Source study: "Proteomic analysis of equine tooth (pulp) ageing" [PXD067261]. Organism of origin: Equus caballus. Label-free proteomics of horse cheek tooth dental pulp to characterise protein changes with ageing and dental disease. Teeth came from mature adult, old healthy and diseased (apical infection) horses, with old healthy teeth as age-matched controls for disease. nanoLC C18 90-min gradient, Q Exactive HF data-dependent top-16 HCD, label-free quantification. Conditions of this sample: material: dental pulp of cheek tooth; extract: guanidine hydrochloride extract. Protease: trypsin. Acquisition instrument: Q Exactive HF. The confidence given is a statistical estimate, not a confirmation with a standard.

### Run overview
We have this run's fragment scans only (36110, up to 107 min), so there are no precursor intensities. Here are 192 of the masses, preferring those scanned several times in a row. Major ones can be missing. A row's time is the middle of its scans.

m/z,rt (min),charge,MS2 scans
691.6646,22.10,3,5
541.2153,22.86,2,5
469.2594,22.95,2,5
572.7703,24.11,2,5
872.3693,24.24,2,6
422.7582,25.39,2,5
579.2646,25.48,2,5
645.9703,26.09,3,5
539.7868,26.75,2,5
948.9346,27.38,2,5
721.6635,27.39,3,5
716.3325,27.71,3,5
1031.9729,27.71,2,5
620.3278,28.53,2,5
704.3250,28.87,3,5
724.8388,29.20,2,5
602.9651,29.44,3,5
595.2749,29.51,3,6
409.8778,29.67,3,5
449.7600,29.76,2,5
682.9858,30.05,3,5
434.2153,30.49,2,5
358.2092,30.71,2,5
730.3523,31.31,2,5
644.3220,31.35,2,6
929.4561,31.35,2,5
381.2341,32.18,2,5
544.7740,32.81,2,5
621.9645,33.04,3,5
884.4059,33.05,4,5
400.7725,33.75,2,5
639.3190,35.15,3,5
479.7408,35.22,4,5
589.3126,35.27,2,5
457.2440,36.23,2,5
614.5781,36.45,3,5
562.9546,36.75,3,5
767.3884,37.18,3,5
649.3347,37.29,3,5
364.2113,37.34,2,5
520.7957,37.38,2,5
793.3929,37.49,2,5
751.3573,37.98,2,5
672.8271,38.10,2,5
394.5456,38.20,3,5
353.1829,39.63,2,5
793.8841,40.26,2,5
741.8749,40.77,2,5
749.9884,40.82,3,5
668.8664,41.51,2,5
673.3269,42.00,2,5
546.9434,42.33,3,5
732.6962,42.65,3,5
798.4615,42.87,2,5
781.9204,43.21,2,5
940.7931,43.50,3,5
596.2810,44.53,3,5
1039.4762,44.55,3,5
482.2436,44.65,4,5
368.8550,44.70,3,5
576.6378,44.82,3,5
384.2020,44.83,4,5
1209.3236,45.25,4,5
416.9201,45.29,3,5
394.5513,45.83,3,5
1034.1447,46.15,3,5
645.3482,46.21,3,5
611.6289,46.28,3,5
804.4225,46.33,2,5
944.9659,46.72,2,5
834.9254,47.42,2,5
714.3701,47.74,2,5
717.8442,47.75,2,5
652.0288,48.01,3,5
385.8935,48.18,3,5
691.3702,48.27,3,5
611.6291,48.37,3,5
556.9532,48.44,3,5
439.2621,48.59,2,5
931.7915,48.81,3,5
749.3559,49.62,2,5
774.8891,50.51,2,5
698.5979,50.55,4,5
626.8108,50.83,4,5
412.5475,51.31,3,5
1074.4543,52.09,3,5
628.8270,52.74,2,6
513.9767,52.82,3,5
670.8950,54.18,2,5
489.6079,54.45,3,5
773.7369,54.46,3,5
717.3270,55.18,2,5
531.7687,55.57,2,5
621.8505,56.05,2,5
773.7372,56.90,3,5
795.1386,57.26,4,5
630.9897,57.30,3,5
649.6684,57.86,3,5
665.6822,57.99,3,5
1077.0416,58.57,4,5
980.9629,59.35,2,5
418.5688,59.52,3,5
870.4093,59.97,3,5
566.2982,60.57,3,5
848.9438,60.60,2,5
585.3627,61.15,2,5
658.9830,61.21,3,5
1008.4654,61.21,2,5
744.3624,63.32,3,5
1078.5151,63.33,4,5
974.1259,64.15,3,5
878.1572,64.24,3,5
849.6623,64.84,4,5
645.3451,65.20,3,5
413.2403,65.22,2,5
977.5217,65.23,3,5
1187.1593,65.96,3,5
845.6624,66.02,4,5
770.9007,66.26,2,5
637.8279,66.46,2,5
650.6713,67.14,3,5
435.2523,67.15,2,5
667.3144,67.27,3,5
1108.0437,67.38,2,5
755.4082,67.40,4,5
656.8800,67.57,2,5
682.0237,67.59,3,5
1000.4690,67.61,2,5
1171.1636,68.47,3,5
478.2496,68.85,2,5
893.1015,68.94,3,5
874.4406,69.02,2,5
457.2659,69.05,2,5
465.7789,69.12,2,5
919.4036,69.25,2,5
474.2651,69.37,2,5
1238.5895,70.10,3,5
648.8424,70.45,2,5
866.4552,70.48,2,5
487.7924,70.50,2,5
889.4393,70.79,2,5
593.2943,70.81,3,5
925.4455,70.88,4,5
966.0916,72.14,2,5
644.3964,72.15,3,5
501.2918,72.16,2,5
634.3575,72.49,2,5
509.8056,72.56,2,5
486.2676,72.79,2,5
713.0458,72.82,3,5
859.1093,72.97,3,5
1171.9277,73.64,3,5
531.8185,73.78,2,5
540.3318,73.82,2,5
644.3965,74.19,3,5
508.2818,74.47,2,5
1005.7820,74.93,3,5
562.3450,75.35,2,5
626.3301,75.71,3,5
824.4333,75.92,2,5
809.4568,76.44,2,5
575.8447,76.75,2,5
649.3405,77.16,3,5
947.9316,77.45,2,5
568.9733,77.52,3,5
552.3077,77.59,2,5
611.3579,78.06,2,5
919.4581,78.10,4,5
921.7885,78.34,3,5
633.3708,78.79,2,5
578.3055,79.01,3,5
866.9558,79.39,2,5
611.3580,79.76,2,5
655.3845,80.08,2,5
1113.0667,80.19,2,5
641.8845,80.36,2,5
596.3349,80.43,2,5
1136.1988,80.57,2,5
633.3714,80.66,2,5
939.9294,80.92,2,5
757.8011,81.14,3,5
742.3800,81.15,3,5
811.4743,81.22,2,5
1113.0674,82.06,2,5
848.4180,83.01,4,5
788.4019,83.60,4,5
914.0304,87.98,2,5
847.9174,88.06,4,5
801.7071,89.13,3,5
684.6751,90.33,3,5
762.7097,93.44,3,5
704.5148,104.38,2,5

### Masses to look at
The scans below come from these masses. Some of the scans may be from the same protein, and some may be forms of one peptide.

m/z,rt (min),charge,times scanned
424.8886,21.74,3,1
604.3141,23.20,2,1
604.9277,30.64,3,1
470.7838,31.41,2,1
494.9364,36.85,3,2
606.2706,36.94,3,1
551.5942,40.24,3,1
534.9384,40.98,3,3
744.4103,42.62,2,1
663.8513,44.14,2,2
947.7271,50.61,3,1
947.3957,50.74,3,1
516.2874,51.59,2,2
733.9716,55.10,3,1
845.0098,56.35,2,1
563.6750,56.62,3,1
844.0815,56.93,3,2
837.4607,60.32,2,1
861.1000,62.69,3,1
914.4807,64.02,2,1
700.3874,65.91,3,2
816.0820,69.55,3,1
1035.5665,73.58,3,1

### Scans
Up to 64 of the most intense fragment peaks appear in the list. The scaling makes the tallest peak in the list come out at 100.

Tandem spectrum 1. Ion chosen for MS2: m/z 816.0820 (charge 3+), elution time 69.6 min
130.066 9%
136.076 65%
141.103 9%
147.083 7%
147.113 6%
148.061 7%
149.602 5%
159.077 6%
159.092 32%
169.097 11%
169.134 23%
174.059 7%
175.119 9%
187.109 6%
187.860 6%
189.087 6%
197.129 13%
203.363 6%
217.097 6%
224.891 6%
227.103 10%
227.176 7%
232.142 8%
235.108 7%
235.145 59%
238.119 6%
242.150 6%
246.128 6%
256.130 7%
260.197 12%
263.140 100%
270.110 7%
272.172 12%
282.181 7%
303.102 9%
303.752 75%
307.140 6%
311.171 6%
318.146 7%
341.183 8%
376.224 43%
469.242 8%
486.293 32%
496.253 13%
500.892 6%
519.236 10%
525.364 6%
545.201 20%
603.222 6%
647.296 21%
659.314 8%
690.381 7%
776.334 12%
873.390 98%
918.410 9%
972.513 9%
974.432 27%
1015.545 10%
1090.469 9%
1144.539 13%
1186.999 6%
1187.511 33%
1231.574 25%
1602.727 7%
Annotated peaks: 175.119: y1; 272.172: y2; 519.236: y4; 647.296: y5; 776.334: y6; 873.390: y7; 974.432: y8; 1144.539: y10; 1231.574: y11; 1602.727: y14; 263.140: b2; 376.224: b3; 235.145: a2; 141.103: int PA-CO; 159.077: int AS; 169.097: int PA; 187.109: int SV; 227.103: int PE; 227.176: int LL; 238.119: int PAS-H2O; 256.130: int PAS; 282.181: int LPA; 469.242: int PASVN; 136.076: imm Y; 159.092: imm W
Peptide call: YVLLPASVNWASGLTPEQSC[+57.0215]PR picked at isotope +1 98%

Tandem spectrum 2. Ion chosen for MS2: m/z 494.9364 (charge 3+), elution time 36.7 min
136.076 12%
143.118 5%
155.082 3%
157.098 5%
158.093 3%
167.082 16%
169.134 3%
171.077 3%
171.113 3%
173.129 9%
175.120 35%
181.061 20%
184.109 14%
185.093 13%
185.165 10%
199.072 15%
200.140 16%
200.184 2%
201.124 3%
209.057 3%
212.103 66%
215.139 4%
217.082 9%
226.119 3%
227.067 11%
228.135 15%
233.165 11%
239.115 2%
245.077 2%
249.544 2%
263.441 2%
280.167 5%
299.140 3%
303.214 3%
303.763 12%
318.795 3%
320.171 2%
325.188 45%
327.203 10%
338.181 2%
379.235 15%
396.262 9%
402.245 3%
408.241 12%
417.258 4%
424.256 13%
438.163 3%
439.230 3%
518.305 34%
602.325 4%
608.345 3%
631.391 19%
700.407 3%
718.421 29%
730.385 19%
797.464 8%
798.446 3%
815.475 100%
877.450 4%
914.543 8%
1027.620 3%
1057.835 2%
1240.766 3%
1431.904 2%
Annotated peaks: 175.120: y1; 303.214: y2; 417.258: y3; 518.305: y4; 631.391: y5; 718.421: y6; 815.475: y7; 408.241: y7^2; 914.543: y8; 1027.620: y9; 245.077: b2; 158.093: y1-NH3; 700.407: y6-H2O; 797.464: y7-H2O; 798.446: y7-NH3; 227.067: b2-H2O; 438.163: b4-H2O; 217.082: a2; 157.098: int PS-CO; 167.082: int PS-H2O; 173.129: int SI-CO; 184.109: int PN-CO; 185.093: int PS; 200.140: int NL-CO; 201.124: int SI; 212.103: int PN; 215.139: int IT; 228.135: int NL; 325.188: int PNL; 327.203: int NLV; 424.256: int PNLV; 608.345: int PNLVPS
Peptide call: EDPNLVPSITNKR 99%

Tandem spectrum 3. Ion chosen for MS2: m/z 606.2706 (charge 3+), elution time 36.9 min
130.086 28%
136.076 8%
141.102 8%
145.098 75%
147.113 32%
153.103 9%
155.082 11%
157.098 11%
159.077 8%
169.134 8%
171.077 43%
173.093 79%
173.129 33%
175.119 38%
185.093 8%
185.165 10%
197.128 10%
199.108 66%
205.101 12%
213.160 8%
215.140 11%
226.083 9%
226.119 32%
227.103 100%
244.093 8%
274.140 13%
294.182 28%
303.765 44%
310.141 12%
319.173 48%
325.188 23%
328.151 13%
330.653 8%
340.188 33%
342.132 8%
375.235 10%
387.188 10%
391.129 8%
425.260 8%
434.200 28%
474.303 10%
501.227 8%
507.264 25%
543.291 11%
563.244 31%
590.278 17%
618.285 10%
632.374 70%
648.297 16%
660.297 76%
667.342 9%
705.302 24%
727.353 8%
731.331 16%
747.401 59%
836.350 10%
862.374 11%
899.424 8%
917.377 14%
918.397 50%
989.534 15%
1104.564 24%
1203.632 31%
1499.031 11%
Annotated peaks: 175.119: y1; 319.173: y3; 434.200: y4; 563.244: y5; 660.297: y6; 330.653: y6^2; 731.331: y7; 899.424: y9; 244.093: b2; 391.129: b3; 917.377: b7; 226.083: b2-H2O; 618.285: b11-H2O^2; 342.132: int PED
Peptide call: NEM[+15.9949]LHFEPAAPEDSGR picked at isotope +1 99%

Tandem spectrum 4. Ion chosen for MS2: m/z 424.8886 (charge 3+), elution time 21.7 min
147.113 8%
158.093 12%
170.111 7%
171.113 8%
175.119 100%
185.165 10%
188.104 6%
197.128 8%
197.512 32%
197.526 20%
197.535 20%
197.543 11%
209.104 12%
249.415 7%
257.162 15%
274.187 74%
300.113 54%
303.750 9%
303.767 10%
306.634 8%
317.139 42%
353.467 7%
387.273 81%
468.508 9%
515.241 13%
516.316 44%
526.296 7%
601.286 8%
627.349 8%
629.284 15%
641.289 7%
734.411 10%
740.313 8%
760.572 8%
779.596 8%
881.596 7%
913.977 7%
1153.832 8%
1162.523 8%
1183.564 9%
Annotated peaks: 175.119: y1; 274.187: y2; 387.273: y3; 516.316: y4; 317.139: b2; 515.241: b4; 629.284: b5; 158.093: y1-NH3; 257.162: y2-NH3; 627.349: y5-NH3; 300.113: b2-NH3; 306.634: b5-NH3^2; 740.313: b6-NH3; 601.286: a5
Peptide call: C[+57.0215]RPTNQEIVR 99%

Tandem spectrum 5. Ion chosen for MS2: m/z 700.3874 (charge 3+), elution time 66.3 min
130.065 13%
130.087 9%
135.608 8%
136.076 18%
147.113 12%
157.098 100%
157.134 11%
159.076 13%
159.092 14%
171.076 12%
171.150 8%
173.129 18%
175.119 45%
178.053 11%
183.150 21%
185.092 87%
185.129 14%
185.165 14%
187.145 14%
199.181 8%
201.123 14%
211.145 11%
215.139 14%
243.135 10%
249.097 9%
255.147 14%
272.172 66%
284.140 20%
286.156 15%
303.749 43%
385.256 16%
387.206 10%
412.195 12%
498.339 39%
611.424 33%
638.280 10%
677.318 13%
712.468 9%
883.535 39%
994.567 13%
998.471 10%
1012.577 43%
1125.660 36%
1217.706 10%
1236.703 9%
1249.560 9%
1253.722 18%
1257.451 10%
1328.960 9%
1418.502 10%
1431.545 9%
Annotated peaks: 175.119: y1; 272.172: y2; 385.256: y3; 498.339: y4; 611.424: y5; 712.468: y6; 883.535: y8; 1012.577: y9; 1125.660: y10; 1253.722: y11; 185.092: b2; 255.147: y2-NH3; 994.567: y9-H2O; 1236.703: y11-NH3; 157.098: a2; 183.150: int PL-CO; 187.145: int TL-CO; 211.145: int PL; 215.139: int TL; 243.135: int LE; 284.140: int PW; 412.195: int PWQ; 677.318: int PWQHQ; 159.092: imm W
Peptide call: SPLPWQHQLEGNTLIIPR 99%

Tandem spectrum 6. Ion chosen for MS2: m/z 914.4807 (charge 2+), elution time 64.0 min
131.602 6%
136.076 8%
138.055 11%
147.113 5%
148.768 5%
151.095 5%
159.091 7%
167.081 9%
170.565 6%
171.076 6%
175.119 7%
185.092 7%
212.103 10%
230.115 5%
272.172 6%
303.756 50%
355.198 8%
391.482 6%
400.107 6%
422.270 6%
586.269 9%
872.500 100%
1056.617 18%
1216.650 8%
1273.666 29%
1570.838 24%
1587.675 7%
Annotated peaks: 175.119: y1; 272.172: y2; 872.500: y8; 1056.617: y10; 1216.650: y11; 1273.666: y12; 1570.838: y15; 230.115: a2; 167.081: int PS-H2O; 185.092: int PS; 355.198: int PSLG; 586.269: int PSLGC[+57.0215]A
Peptide call: QEPSLGC[+57.0215]AIPAVVFSPR 90%

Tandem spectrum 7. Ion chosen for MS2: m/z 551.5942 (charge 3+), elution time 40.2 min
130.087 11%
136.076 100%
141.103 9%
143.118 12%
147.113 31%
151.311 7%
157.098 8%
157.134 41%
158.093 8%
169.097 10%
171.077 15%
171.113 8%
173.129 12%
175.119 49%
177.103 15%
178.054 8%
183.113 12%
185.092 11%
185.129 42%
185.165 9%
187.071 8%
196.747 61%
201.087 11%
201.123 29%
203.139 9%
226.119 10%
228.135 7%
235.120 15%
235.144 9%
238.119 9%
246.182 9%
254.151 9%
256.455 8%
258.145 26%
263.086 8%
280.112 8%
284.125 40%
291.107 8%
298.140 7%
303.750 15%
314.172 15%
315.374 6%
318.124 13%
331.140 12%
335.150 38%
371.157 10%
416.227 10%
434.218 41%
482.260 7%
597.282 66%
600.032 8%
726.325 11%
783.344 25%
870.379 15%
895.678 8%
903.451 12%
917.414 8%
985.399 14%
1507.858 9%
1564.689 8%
Annotated peaks: 175.119: y1; 335.150: y2; 434.218: y3; 597.282: y4; 726.325: y5; 783.344: y6; 870.379: y7; 985.399: y8; 185.129: b2; 314.172: b3; 158.093: y1-NH3; 318.124: y2-NH3; 482.260: b5-H2O; 157.134: a2; 141.103: int PA-CO; 157.098: int SP-CO; 169.097: int PA; 185.092: int SP; 187.071: int AD; 201.087: int AE; 284.125: int PAD; 371.157: int SPAD; 136.076: imm Y
Peptide call: LAEVSPADSGEYVC[+57.0215]R 99%

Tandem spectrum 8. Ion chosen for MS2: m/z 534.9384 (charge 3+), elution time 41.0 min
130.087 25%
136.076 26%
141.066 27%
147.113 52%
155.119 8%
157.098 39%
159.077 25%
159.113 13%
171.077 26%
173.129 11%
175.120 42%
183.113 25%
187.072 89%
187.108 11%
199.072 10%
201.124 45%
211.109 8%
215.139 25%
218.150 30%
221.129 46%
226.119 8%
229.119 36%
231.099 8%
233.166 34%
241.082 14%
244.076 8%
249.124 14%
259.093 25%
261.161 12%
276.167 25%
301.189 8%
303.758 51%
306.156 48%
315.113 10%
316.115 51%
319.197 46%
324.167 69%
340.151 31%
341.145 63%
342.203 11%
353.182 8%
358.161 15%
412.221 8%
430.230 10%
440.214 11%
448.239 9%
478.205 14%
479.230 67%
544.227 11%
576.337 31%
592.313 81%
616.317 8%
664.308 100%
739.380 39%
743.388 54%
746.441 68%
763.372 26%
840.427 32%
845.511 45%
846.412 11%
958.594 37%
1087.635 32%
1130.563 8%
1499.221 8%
Annotated peaks: 147.113: y1; 218.150: y2; 319.197: y3; 479.230: y4; 592.313: y5; 739.380: y6; 840.427: y7; 187.108: b2; 324.167: b3; 664.308: b7; 763.372: b8; 130.087: y1-NH3; 201.124: y2-NH3; 301.189: y3-H2O; 306.156: b3-H2O; 846.412: b9-H2O; 159.113: a2; 226.119: int PGA; 341.145: int PGAD; 440.214: int PGADV
Peptide call: SVHPGADVTFIC[+57.0215]TAK 99%

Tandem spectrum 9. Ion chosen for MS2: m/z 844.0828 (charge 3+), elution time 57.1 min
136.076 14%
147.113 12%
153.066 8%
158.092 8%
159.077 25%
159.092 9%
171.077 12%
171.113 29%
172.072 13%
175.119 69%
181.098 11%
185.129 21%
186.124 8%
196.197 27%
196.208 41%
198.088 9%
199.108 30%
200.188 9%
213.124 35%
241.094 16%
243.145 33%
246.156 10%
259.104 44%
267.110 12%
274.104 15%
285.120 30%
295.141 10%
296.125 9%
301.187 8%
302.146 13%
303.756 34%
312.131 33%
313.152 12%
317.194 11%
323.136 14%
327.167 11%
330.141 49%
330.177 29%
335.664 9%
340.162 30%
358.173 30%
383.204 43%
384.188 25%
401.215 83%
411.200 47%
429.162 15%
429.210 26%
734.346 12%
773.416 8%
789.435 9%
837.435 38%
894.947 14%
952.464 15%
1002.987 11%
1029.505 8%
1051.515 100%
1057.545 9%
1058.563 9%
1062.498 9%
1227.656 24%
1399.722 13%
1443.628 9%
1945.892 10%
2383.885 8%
Annotated peaks: 175.119: y1; 246.156: y2; 317.194: y3; 789.435: y7; 837.435: y15^2; 894.947: y16^2; 952.464: y17^2; 1002.987: y18^2; 1051.515: y19^2; 159.077: b2; 330.141: b5; 429.210: b6; 158.092: y1-NH3; 1057.545: y9-NH3; 1227.656: y11-NH3; 198.088: b3-H2O; 312.131: b5-H2O; 411.200: b6-H2O; 302.146: a5; 401.215: a6; 172.072: int GGG; 259.104: int SGGG; 358.173: int QATG; 429.162: int PTDD
Peptide call: ASGGGVPTDDEQATGLEREVLMAAR 90%

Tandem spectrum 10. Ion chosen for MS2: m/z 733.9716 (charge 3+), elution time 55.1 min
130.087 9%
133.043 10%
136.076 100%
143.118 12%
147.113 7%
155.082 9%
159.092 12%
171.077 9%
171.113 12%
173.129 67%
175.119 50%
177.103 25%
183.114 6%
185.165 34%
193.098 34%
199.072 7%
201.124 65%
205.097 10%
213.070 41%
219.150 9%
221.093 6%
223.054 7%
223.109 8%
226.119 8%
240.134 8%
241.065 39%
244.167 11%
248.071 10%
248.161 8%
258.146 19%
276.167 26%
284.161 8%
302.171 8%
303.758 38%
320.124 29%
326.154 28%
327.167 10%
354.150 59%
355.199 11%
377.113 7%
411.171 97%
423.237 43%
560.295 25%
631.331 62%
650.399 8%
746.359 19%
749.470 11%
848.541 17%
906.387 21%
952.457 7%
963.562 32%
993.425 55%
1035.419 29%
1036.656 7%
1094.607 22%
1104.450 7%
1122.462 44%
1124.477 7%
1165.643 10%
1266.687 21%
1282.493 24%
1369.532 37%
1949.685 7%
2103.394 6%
Annotated peaks: 175.119: y1; 276.167: y2; 423.237: y3; 560.295: y4; 631.331: y5; 746.359: y6; 906.387: y7; 993.425: y8; 1122.462: y9; 1282.493: y10; 1369.532: y11; 241.065: b2; 354.150: b3; 411.171: b4; 1104.450: y9-H2O; 223.054: b2-H2O; 213.070: a2; 326.154: a3; 143.118: int IG-CO; 171.113: int IG; 173.129: int LS-CO; 183.114: int LS-H2O; 193.098: int GY-CO; 201.124: int LS; 221.093: int GY; 240.134: int SGL-H2O; 248.071: int SC[+57.0215]; 258.146: int SGL; 377.113: int SC[+57.0215]E; 133.043: imm C(cam); 136.076: imm Y
Peptide call: C[+39.9949]PIGYSGLSC[+57.0215]ESC[+57.0215]DAHFTR 75%

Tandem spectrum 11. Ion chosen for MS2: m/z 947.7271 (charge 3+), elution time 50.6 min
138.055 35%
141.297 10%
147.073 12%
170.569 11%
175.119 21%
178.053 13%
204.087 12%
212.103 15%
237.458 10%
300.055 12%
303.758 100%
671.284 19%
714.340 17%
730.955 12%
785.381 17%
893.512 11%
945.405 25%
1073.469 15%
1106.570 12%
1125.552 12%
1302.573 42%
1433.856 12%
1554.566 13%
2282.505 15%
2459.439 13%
Annotated peaks: 175.119: y1; 714.340: y6; 785.381: y7; 945.405: y8; 1073.469: y9; 1302.573: y11; 212.103: b2; 671.284: b6
Peptide call: NPEGC[+57.0215]LPC[+57.0215]FC[+57.0215]M[+15.9949]GVTQQC[+57.0215]ASSTYTR picked at isotope +1 55%; alternatively NPEGC[+57.0215]LP[+15.9949]C[+57.0215]FC[+57.0215]MGVTQQC[+57.0215]ASSTYTR picked at isotope +1 30%

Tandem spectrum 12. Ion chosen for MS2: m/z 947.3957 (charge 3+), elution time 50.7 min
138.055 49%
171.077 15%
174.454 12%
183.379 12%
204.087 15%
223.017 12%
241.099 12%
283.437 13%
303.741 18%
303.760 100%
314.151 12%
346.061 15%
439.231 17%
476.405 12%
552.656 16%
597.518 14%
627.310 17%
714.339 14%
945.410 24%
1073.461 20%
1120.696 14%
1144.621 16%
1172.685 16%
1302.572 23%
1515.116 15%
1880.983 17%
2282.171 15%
Annotated peaks: 439.231: y3; 627.310: y5; 714.339: y6; 945.410: y8; 1073.461: y9; 1302.572: y11
Peptide call: NPEGC[+57.0215]LPC[+57.0215]FC[+57.0215]M[+15.9949]GVTQQC[+57.0215]ASSTYTR 90%

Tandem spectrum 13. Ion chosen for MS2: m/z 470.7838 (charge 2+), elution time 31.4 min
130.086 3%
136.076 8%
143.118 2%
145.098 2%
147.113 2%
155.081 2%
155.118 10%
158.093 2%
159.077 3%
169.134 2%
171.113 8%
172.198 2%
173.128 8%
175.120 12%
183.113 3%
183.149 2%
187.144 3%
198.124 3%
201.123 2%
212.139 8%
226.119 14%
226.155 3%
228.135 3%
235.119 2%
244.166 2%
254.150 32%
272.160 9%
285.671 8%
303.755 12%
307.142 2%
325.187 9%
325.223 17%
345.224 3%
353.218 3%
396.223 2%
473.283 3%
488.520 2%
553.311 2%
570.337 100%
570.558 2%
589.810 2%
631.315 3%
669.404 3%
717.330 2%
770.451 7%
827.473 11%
Annotated peaks: 175.120: y1; 345.224: y3; 473.283: y4; 570.337: y5; 285.671: y5^2; 669.404: y6; 770.451: y7; 827.473: y8; 171.113: b2; 272.160: b3; 158.093: y1-NH3; 553.311: y5-NH3; 254.150: b3-H2O; 353.218: b4-H2O; 143.118: a2; 244.166: a3; 159.077: int GT; 173.128: int TV-CO; 183.113: int TV-H2O; 198.124: int PQ-CO; 201.123: int TV; 226.119: int PQ; 228.135: int QV; 325.187: int VPQ; 396.223: int PQVA
Peptide call: LGTVPQVAR 99%

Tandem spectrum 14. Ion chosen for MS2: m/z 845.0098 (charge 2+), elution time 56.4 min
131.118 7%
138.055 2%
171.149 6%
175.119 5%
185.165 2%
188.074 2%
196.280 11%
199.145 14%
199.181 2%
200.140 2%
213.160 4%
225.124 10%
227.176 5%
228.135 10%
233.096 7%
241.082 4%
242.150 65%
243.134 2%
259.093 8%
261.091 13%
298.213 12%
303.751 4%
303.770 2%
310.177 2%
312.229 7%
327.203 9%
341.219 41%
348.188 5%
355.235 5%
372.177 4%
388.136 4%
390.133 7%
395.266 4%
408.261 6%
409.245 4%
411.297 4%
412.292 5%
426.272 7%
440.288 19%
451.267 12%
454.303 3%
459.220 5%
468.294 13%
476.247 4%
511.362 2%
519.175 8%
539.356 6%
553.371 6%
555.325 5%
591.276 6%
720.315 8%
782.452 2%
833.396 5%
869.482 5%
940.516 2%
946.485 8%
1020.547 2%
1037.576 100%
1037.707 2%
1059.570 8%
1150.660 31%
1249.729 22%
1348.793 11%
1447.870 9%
Annotated peaks: 175.119: y1; 468.294: y4; 555.325: y5; 782.452: y8; 869.482: y9; 940.516: y10; 1037.576: y11; 1150.660: y12; 1249.729: y13; 1348.793: y14; 1447.870: y15; 242.150: b2; 341.219: b3; 440.288: b4; 539.356: b5; 451.267: y4-NH3; 1020.547: y11-NH3; 225.124: b2-NH3; 412.292: a4; 511.362: a5; 171.149: int VV-CO; 185.165: int VL-CO; 199.145: int VV; 200.140: int QV-CO; 213.160: int VL; 228.135: int QV; 298.213: int VVV; 312.229: int VVL; 327.203: int QVV; 411.297: int VVVL; 426.272: int QVVV
Peptide call: IQVVVLPASGAVSPPVR 99%
Probably co-isolated: MEEEILLLEDQNSK (2+), giving 261.091: b2; 348.188: y3; 390.133: b3; 476.247: y4; 519.175: b4; 591.276: y5; 720.315: y6; 833.396: y7; 946.485: y8; 1059.570: y9

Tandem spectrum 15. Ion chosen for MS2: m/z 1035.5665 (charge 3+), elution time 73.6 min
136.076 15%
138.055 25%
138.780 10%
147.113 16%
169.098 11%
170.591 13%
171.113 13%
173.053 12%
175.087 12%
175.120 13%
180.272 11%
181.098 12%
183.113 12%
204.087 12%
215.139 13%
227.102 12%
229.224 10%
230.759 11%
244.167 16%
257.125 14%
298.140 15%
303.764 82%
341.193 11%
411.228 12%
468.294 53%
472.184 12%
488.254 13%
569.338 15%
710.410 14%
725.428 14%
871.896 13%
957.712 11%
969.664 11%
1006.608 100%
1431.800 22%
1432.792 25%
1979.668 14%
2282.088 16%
Annotated peaks: 175.120: y1; 468.294: y4; 569.338: y5; 725.428: y7; 1006.608: y10; 1431.800: y15-CH4SO; 298.140: int EPA; 411.228: int PLEA; 1432.792: y15-CH4SO isotope
Peptide call: VGGGSVPLEASVLVTIEPASSM[+15.9949]PALGVTPPVR picked at isotope +1 35%; alternatively VGGGSVP[+15.9949]LEASVLVTIEPASSMPALGVTPPVR picked at isotope +1 10%; alternatively VGGGSVPLEASVLVTIEP[+15.9949]ASSMPALGVTPPVR picked at isotope +1 10%

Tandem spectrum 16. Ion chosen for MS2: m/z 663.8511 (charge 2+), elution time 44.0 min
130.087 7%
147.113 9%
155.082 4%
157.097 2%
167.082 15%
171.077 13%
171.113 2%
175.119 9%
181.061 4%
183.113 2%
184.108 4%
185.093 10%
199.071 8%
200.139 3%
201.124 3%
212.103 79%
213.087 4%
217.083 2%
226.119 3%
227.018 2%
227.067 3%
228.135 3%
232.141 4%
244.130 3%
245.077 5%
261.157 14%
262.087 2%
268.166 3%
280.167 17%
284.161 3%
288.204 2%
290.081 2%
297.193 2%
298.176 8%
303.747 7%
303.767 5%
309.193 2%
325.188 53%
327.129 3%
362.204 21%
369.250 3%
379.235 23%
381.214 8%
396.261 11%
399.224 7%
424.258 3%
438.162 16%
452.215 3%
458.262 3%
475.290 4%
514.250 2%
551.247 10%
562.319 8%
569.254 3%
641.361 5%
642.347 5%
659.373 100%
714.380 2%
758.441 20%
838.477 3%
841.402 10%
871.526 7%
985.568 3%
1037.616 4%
Compared with scan 2, this peptide measures about 156.10 Da lighter. The peaks in common include scan 2's b2. Moved by the same mass: that scan's y2 to 147.113 (y1 here), y3 to 261.157 (y2 here), y4 to 362.204 (y3 here), y5 to 475.290 (y4 here), y6 to 562.319 (y5 here).
Annotated peaks: 147.113: y1; 261.157: y2; 362.204: y3; 475.290: y4; 562.319: y5; 659.373: y6; 758.441: y7; 871.526: y8; 985.568: y9; 245.077: b2; 569.254: b5; 130.087: y1-NH3; 244.130: y2-NH3; 458.262: y4-NH3; 641.361: y6-H2O; 642.347: y6-NH3; 227.067: b2-H2O; 438.162: b4-H2O; 551.247: b5-H2O; 217.083: a2; 157.097: int PS-CO; 167.082: int PS-H2O; 183.113: int SI-H2O; 184.108: int PN-CO; 185.093: int PS; 200.139: int NL-CO; 201.124: int SI; 212.103: int PN; 213.087: int DP; 228.135: int NL; 280.167: int PSI-H2O; 284.161: int VPS; 298.176: int PSI; 325.188: int PNL; 327.129: int DPN; 399.224: int PSIT; 424.258: int PNLV
Peptide call: EDPNLVPSITNK 99%

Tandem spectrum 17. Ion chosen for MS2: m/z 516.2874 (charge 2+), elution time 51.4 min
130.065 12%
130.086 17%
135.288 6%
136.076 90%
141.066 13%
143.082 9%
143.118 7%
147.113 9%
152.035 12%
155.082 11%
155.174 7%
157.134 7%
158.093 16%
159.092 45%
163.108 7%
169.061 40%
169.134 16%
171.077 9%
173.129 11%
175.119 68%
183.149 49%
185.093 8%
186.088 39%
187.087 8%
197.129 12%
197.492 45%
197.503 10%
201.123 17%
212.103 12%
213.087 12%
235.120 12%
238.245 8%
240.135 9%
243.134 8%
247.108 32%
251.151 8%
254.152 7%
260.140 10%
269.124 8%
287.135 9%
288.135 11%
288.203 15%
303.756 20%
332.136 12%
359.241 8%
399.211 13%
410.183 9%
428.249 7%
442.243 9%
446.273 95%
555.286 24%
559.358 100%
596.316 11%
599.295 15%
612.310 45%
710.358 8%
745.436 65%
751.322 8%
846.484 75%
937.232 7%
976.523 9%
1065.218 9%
Annotated peaks: 175.119: y1; 288.203: y2; 359.241: y3; 446.273: y4; 559.358: y5; 745.436: y6; 846.484: y7; 186.088: b2; 287.135: b3; 169.061: b2-NH3; 269.124: b3-H2O; 158.093: a2; 173.129: int LS-CO; 201.123: int LS; 260.140: int TW-CO; 288.135: int TW; 159.092: imm W
Peptide call: GQTWLSALR 99%

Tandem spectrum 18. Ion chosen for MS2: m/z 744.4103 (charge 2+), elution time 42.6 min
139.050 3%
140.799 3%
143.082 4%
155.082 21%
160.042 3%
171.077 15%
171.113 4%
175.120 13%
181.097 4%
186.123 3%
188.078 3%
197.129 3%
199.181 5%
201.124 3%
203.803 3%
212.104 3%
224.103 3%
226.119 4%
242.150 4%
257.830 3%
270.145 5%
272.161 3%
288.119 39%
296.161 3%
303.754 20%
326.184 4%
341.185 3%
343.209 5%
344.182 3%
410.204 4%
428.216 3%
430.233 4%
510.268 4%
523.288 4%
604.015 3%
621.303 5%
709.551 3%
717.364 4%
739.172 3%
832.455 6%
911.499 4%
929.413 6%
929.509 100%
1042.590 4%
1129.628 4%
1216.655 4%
Annotated peaks: 175.120: y1; 343.209: y3; 832.455: y8; 929.509: y9; 1042.590: y10; 1129.628: y11; 1216.655: y12; 171.113: b2; 272.161: b3; 326.184: y3-NH3; 911.499: y9-H2O; 341.185: b4-H2O; 428.216: b5-H2O; 201.124: int SL
Peptide call: LGTSSLPTSTSLPAR 99%

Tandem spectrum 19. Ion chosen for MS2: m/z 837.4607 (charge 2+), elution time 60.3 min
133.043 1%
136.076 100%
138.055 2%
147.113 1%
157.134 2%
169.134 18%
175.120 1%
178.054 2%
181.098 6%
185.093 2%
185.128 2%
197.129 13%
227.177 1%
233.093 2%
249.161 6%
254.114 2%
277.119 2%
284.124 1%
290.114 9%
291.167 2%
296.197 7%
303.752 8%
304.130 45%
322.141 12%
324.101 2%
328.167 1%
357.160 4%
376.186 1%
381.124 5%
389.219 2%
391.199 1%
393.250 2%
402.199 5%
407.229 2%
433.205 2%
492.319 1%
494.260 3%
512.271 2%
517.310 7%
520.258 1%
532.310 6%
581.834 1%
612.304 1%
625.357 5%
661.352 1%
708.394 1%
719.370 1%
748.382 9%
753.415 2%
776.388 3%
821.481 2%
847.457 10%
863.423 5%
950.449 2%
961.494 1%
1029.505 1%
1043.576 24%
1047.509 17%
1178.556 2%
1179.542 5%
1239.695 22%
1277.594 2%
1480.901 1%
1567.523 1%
Annotated peaks: 147.113: y1; 291.167: y3; 532.310: y5; 661.352: y6; 748.382: y7; 847.457: y8; 1043.576: y10; 1239.695: y12; 322.141: b3; 402.199: y4-NH3; 304.130: b3-H2O; 169.134: int PV-CO; 197.129: int PV; 296.197: int VPV; 393.250: int PVPV; 492.319: int PVPVV; 512.271: int PVVSE; 625.357: int PVVSEL; 136.076: imm Y
Peptide call: GTYIPVPVVSELQSGK 99%
Probably co-isolated: YC[+57.0215]GLPGEYWLGNDK (2+), giving 324.101: b2; 376.186: y3; 381.124: b3; 433.205: y4; 1178.556: y10

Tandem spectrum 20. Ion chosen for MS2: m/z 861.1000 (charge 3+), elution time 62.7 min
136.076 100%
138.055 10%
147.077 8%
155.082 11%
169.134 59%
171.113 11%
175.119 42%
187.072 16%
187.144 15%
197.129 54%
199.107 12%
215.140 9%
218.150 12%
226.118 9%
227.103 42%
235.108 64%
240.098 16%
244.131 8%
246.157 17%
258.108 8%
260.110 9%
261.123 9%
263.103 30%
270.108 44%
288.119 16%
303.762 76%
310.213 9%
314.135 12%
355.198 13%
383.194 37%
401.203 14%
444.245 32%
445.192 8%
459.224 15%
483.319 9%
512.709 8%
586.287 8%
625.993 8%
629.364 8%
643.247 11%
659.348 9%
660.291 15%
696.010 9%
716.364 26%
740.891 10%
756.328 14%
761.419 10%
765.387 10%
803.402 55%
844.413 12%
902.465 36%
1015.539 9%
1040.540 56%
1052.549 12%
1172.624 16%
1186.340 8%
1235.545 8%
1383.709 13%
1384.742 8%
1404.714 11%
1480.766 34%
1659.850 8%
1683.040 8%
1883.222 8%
Annotated peaks: 175.119: y1; 246.157: y2; 659.348: y6; 716.364: y7; 803.402: y8; 902.465: y9; 1404.714: y13; 258.108: b2; 586.287: b6; 240.098: b2-H2O; 226.118: int VSG-H2O; 244.131: int VSG; 136.076: imm Y
Peptide call: EQASGIVSFEQPEYLVSGGEQVAR picked at isotope +1 90%

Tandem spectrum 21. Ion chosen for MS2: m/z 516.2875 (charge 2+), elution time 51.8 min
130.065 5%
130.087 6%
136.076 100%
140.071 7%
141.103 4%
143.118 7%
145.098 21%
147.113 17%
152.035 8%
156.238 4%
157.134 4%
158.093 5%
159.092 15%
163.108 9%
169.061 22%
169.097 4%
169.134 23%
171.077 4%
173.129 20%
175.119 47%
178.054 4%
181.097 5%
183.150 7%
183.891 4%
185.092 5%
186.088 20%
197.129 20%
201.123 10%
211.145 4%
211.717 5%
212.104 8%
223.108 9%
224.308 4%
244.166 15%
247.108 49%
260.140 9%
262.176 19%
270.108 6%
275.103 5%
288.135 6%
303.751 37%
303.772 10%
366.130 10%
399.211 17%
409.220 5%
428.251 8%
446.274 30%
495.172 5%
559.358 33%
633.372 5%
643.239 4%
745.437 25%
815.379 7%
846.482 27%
Same precursor as scan 17 and at about the same time. Shared peaks include scan 17's b2, y1, y4, y5, y6 and y7.
Annotated peaks: 175.119: y1; 446.274: y4; 559.358: y5; 745.437: y6; 846.482: y7; 186.088: b2; 169.061: b2-NH3; 270.108: b3-NH3; 158.093: a2; 159.092: imm W
Peptide call: GQTWLSALR 99%

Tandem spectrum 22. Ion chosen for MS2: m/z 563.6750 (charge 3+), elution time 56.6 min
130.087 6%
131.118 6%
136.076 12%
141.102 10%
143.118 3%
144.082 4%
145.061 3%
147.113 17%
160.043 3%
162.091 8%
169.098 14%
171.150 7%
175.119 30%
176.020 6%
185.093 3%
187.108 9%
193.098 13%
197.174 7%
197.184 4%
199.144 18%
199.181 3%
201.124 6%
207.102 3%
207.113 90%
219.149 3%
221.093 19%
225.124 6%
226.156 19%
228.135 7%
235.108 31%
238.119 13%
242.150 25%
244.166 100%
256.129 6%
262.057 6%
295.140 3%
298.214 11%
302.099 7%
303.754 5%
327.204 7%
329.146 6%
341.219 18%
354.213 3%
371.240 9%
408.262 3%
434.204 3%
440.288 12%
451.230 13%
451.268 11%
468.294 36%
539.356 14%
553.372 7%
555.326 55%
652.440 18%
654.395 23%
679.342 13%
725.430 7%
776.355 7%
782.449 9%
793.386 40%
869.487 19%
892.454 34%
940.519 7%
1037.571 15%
The same neutral mass as scan 14, in a different charge state and at about the same time. Recurring here: that scan's b5, y1, y4, y5, y8, y9, y10 and y11.
Annotated peaks: 175.119: y1; 371.240: y3; 468.294: y4; 555.326: y5; 654.395: y6; 725.430: y7; 782.449: y8; 869.487: y9; 940.519: y10; 1037.571: y11; 242.150: b2; 341.219: b3; 440.288: b4; 539.356: b5; 652.440: b6; 354.213: y3-NH3; 451.268: y4-NH3; 225.124: b2-NH3; 228.135: int GAV; 238.119: int PAS-H2O; 256.129: int PAS; 298.214: int VVV; 327.204: int QVV
Peptide call: IQVVVLPASGAVSPPVR 99%

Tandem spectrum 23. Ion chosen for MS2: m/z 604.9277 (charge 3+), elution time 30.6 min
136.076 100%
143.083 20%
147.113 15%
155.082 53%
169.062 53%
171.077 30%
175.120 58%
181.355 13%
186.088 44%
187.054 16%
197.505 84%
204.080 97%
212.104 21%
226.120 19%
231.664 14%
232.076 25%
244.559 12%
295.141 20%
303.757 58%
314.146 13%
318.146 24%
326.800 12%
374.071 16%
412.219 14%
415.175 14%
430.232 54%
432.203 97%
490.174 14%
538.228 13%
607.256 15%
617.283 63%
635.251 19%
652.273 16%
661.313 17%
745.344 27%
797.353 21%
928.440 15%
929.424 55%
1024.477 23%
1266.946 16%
Annotated peaks: 175.120: y1; 432.203: y3; 617.283: y5; 745.344: y6; 929.424: y8; 232.076: b2; 415.175: y3-NH3; 204.080: a2; 155.082: int PG; 186.088: int QG; 212.104: int NP; 226.120: int QP; 314.146: int QGQ; 318.146: int PGY; 538.228: int PGYYG; 652.273: int PGYYGN; 136.076: imm Y
Peptide call: C[+57.0215]APGYYGNPSQGQPC[+57.0215]R picked at isotope +1 90%

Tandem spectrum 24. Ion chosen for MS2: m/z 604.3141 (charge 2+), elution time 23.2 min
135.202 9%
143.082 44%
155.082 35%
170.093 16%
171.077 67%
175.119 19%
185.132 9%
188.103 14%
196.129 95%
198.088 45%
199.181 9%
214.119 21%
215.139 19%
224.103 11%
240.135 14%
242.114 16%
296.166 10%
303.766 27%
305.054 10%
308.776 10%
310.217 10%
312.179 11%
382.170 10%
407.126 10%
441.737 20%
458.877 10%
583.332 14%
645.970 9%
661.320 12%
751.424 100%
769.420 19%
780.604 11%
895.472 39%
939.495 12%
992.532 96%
Annotated peaks: 175.119: y1; 312.179: y2; 583.332: y5; 751.424: y7; 895.472: y9; 992.532: y10; 198.088: b2-H2O; 188.103: a2; 224.103: int SPG-H2O; 242.114: int SPG
Peptide call: QSPGSPASLAHR 99%

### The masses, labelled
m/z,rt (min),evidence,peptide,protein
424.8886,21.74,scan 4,C[+57.0215]RPTNQEIVR,HSPG2
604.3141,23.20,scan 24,QSPGSPASLAHR,HSPG2
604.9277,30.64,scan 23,C[+57.0215]APGYYGNPSQGQPC[+57.0215]R picked at isotope +1,HSPG2
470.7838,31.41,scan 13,LGTVPQVAR,HSPG2
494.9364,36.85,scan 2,EDPNLVPSITNKR,ANKRD23
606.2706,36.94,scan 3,NEM[+15.9949]LHFEPAAPEDSGR picked at isotope +1,HSPG2
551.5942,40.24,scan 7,LAEVSPADSGEYVC[+57.0215]R,HSPG2
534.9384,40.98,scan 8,SVHPGADVTFIC[+57.0215]TAK,HSPG2
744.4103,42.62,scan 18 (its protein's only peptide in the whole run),LGTSSLPTSTSLPAR,SLC3A2 (rests on one peptide)
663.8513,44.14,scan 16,EDPNLVPSITNK,ANKRD23
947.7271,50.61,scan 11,NPEGC[+57.0215]LPC[+57.0215]FC[+57.0215]M[+15.9949]GVTQQC[+57.0215]ASSTYTR picked at isotope +1 (site uncertain),HSPG2
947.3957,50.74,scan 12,NPEGC[+57.0215]LPC[+57.0215]FC[+57.0215]M[+15.9949]GVTQQC[+57.0215]ASSTYTR,HSPG2
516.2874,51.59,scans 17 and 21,GQTWLSALR,TAPBP
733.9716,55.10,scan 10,C[+39.9949]PIGYSGLSC[+57.0215]ESC[+57.0215]DAHFTR (uncertain),"HSPG2, if the peptide is right"
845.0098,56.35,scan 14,IQVVVLPASGAVSPPVR,HSPG2
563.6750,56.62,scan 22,IQVVVLPASGAVSPPVR,HSPG2
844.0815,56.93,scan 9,ASGGGVPTDDEQATGLEREVLMAAR,ANKRD23
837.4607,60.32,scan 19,GTYIPVPVVSELQSGK,F13A1
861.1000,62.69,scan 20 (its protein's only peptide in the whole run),EQASGIVSFEQPEYLVSGGEQVAR picked at isotope +1,ITGB4 (rests on one peptide)
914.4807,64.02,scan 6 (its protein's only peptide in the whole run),QEPSLGC[+57.0215]AIPAVVFSPR,Chemokine interleukin-8-like domain-containing protein (F7A287) (rests on one peptide)
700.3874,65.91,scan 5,SPLPWQHQLEGNTLIIPR,HSPG2
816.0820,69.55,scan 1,YVLLPASVNWASGLTPEQSC[+57.0215]PR picked at isotope +1,TAPBP
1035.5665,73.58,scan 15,VGGGSVPLEASVLVTIEPASSM[+15.9949]PALGVTPPVR picked at isotope +1 (only a guess),"HSPG2, if the peptide is right"

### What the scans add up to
- Scans 1, 17 and 21: 2 peptides of Tapasin (TAPBP, F6T753). These scans cover residues 96-117 and 425-433 of its 529 residues.
- Scans 2, 9 and 16: 3 peptides of Cytochrome c oxidase subunit 5B, mitochondrial (ANKRD23, A0A3Q2HIK9). These scans cover residues 29-53 and 72-84 of its 126 residues.
- Scans 3, 4, 5, 7, 8, 11, 12, 13, 14, 22, 23 and 24: 10 peptides of Basement membrane-specific heparan sulfate proteoglycan core protein (HSPG2, F7C0I7). These scans cover residues 189-197, 869-878, 1249-1264, 1318-1341, 1782-1796, 2038-2054, 2104-2118, 3262-3279, 3359-3374 and 3720-3731 of its 4423 residues. Scans 10 and 15 may belong here too.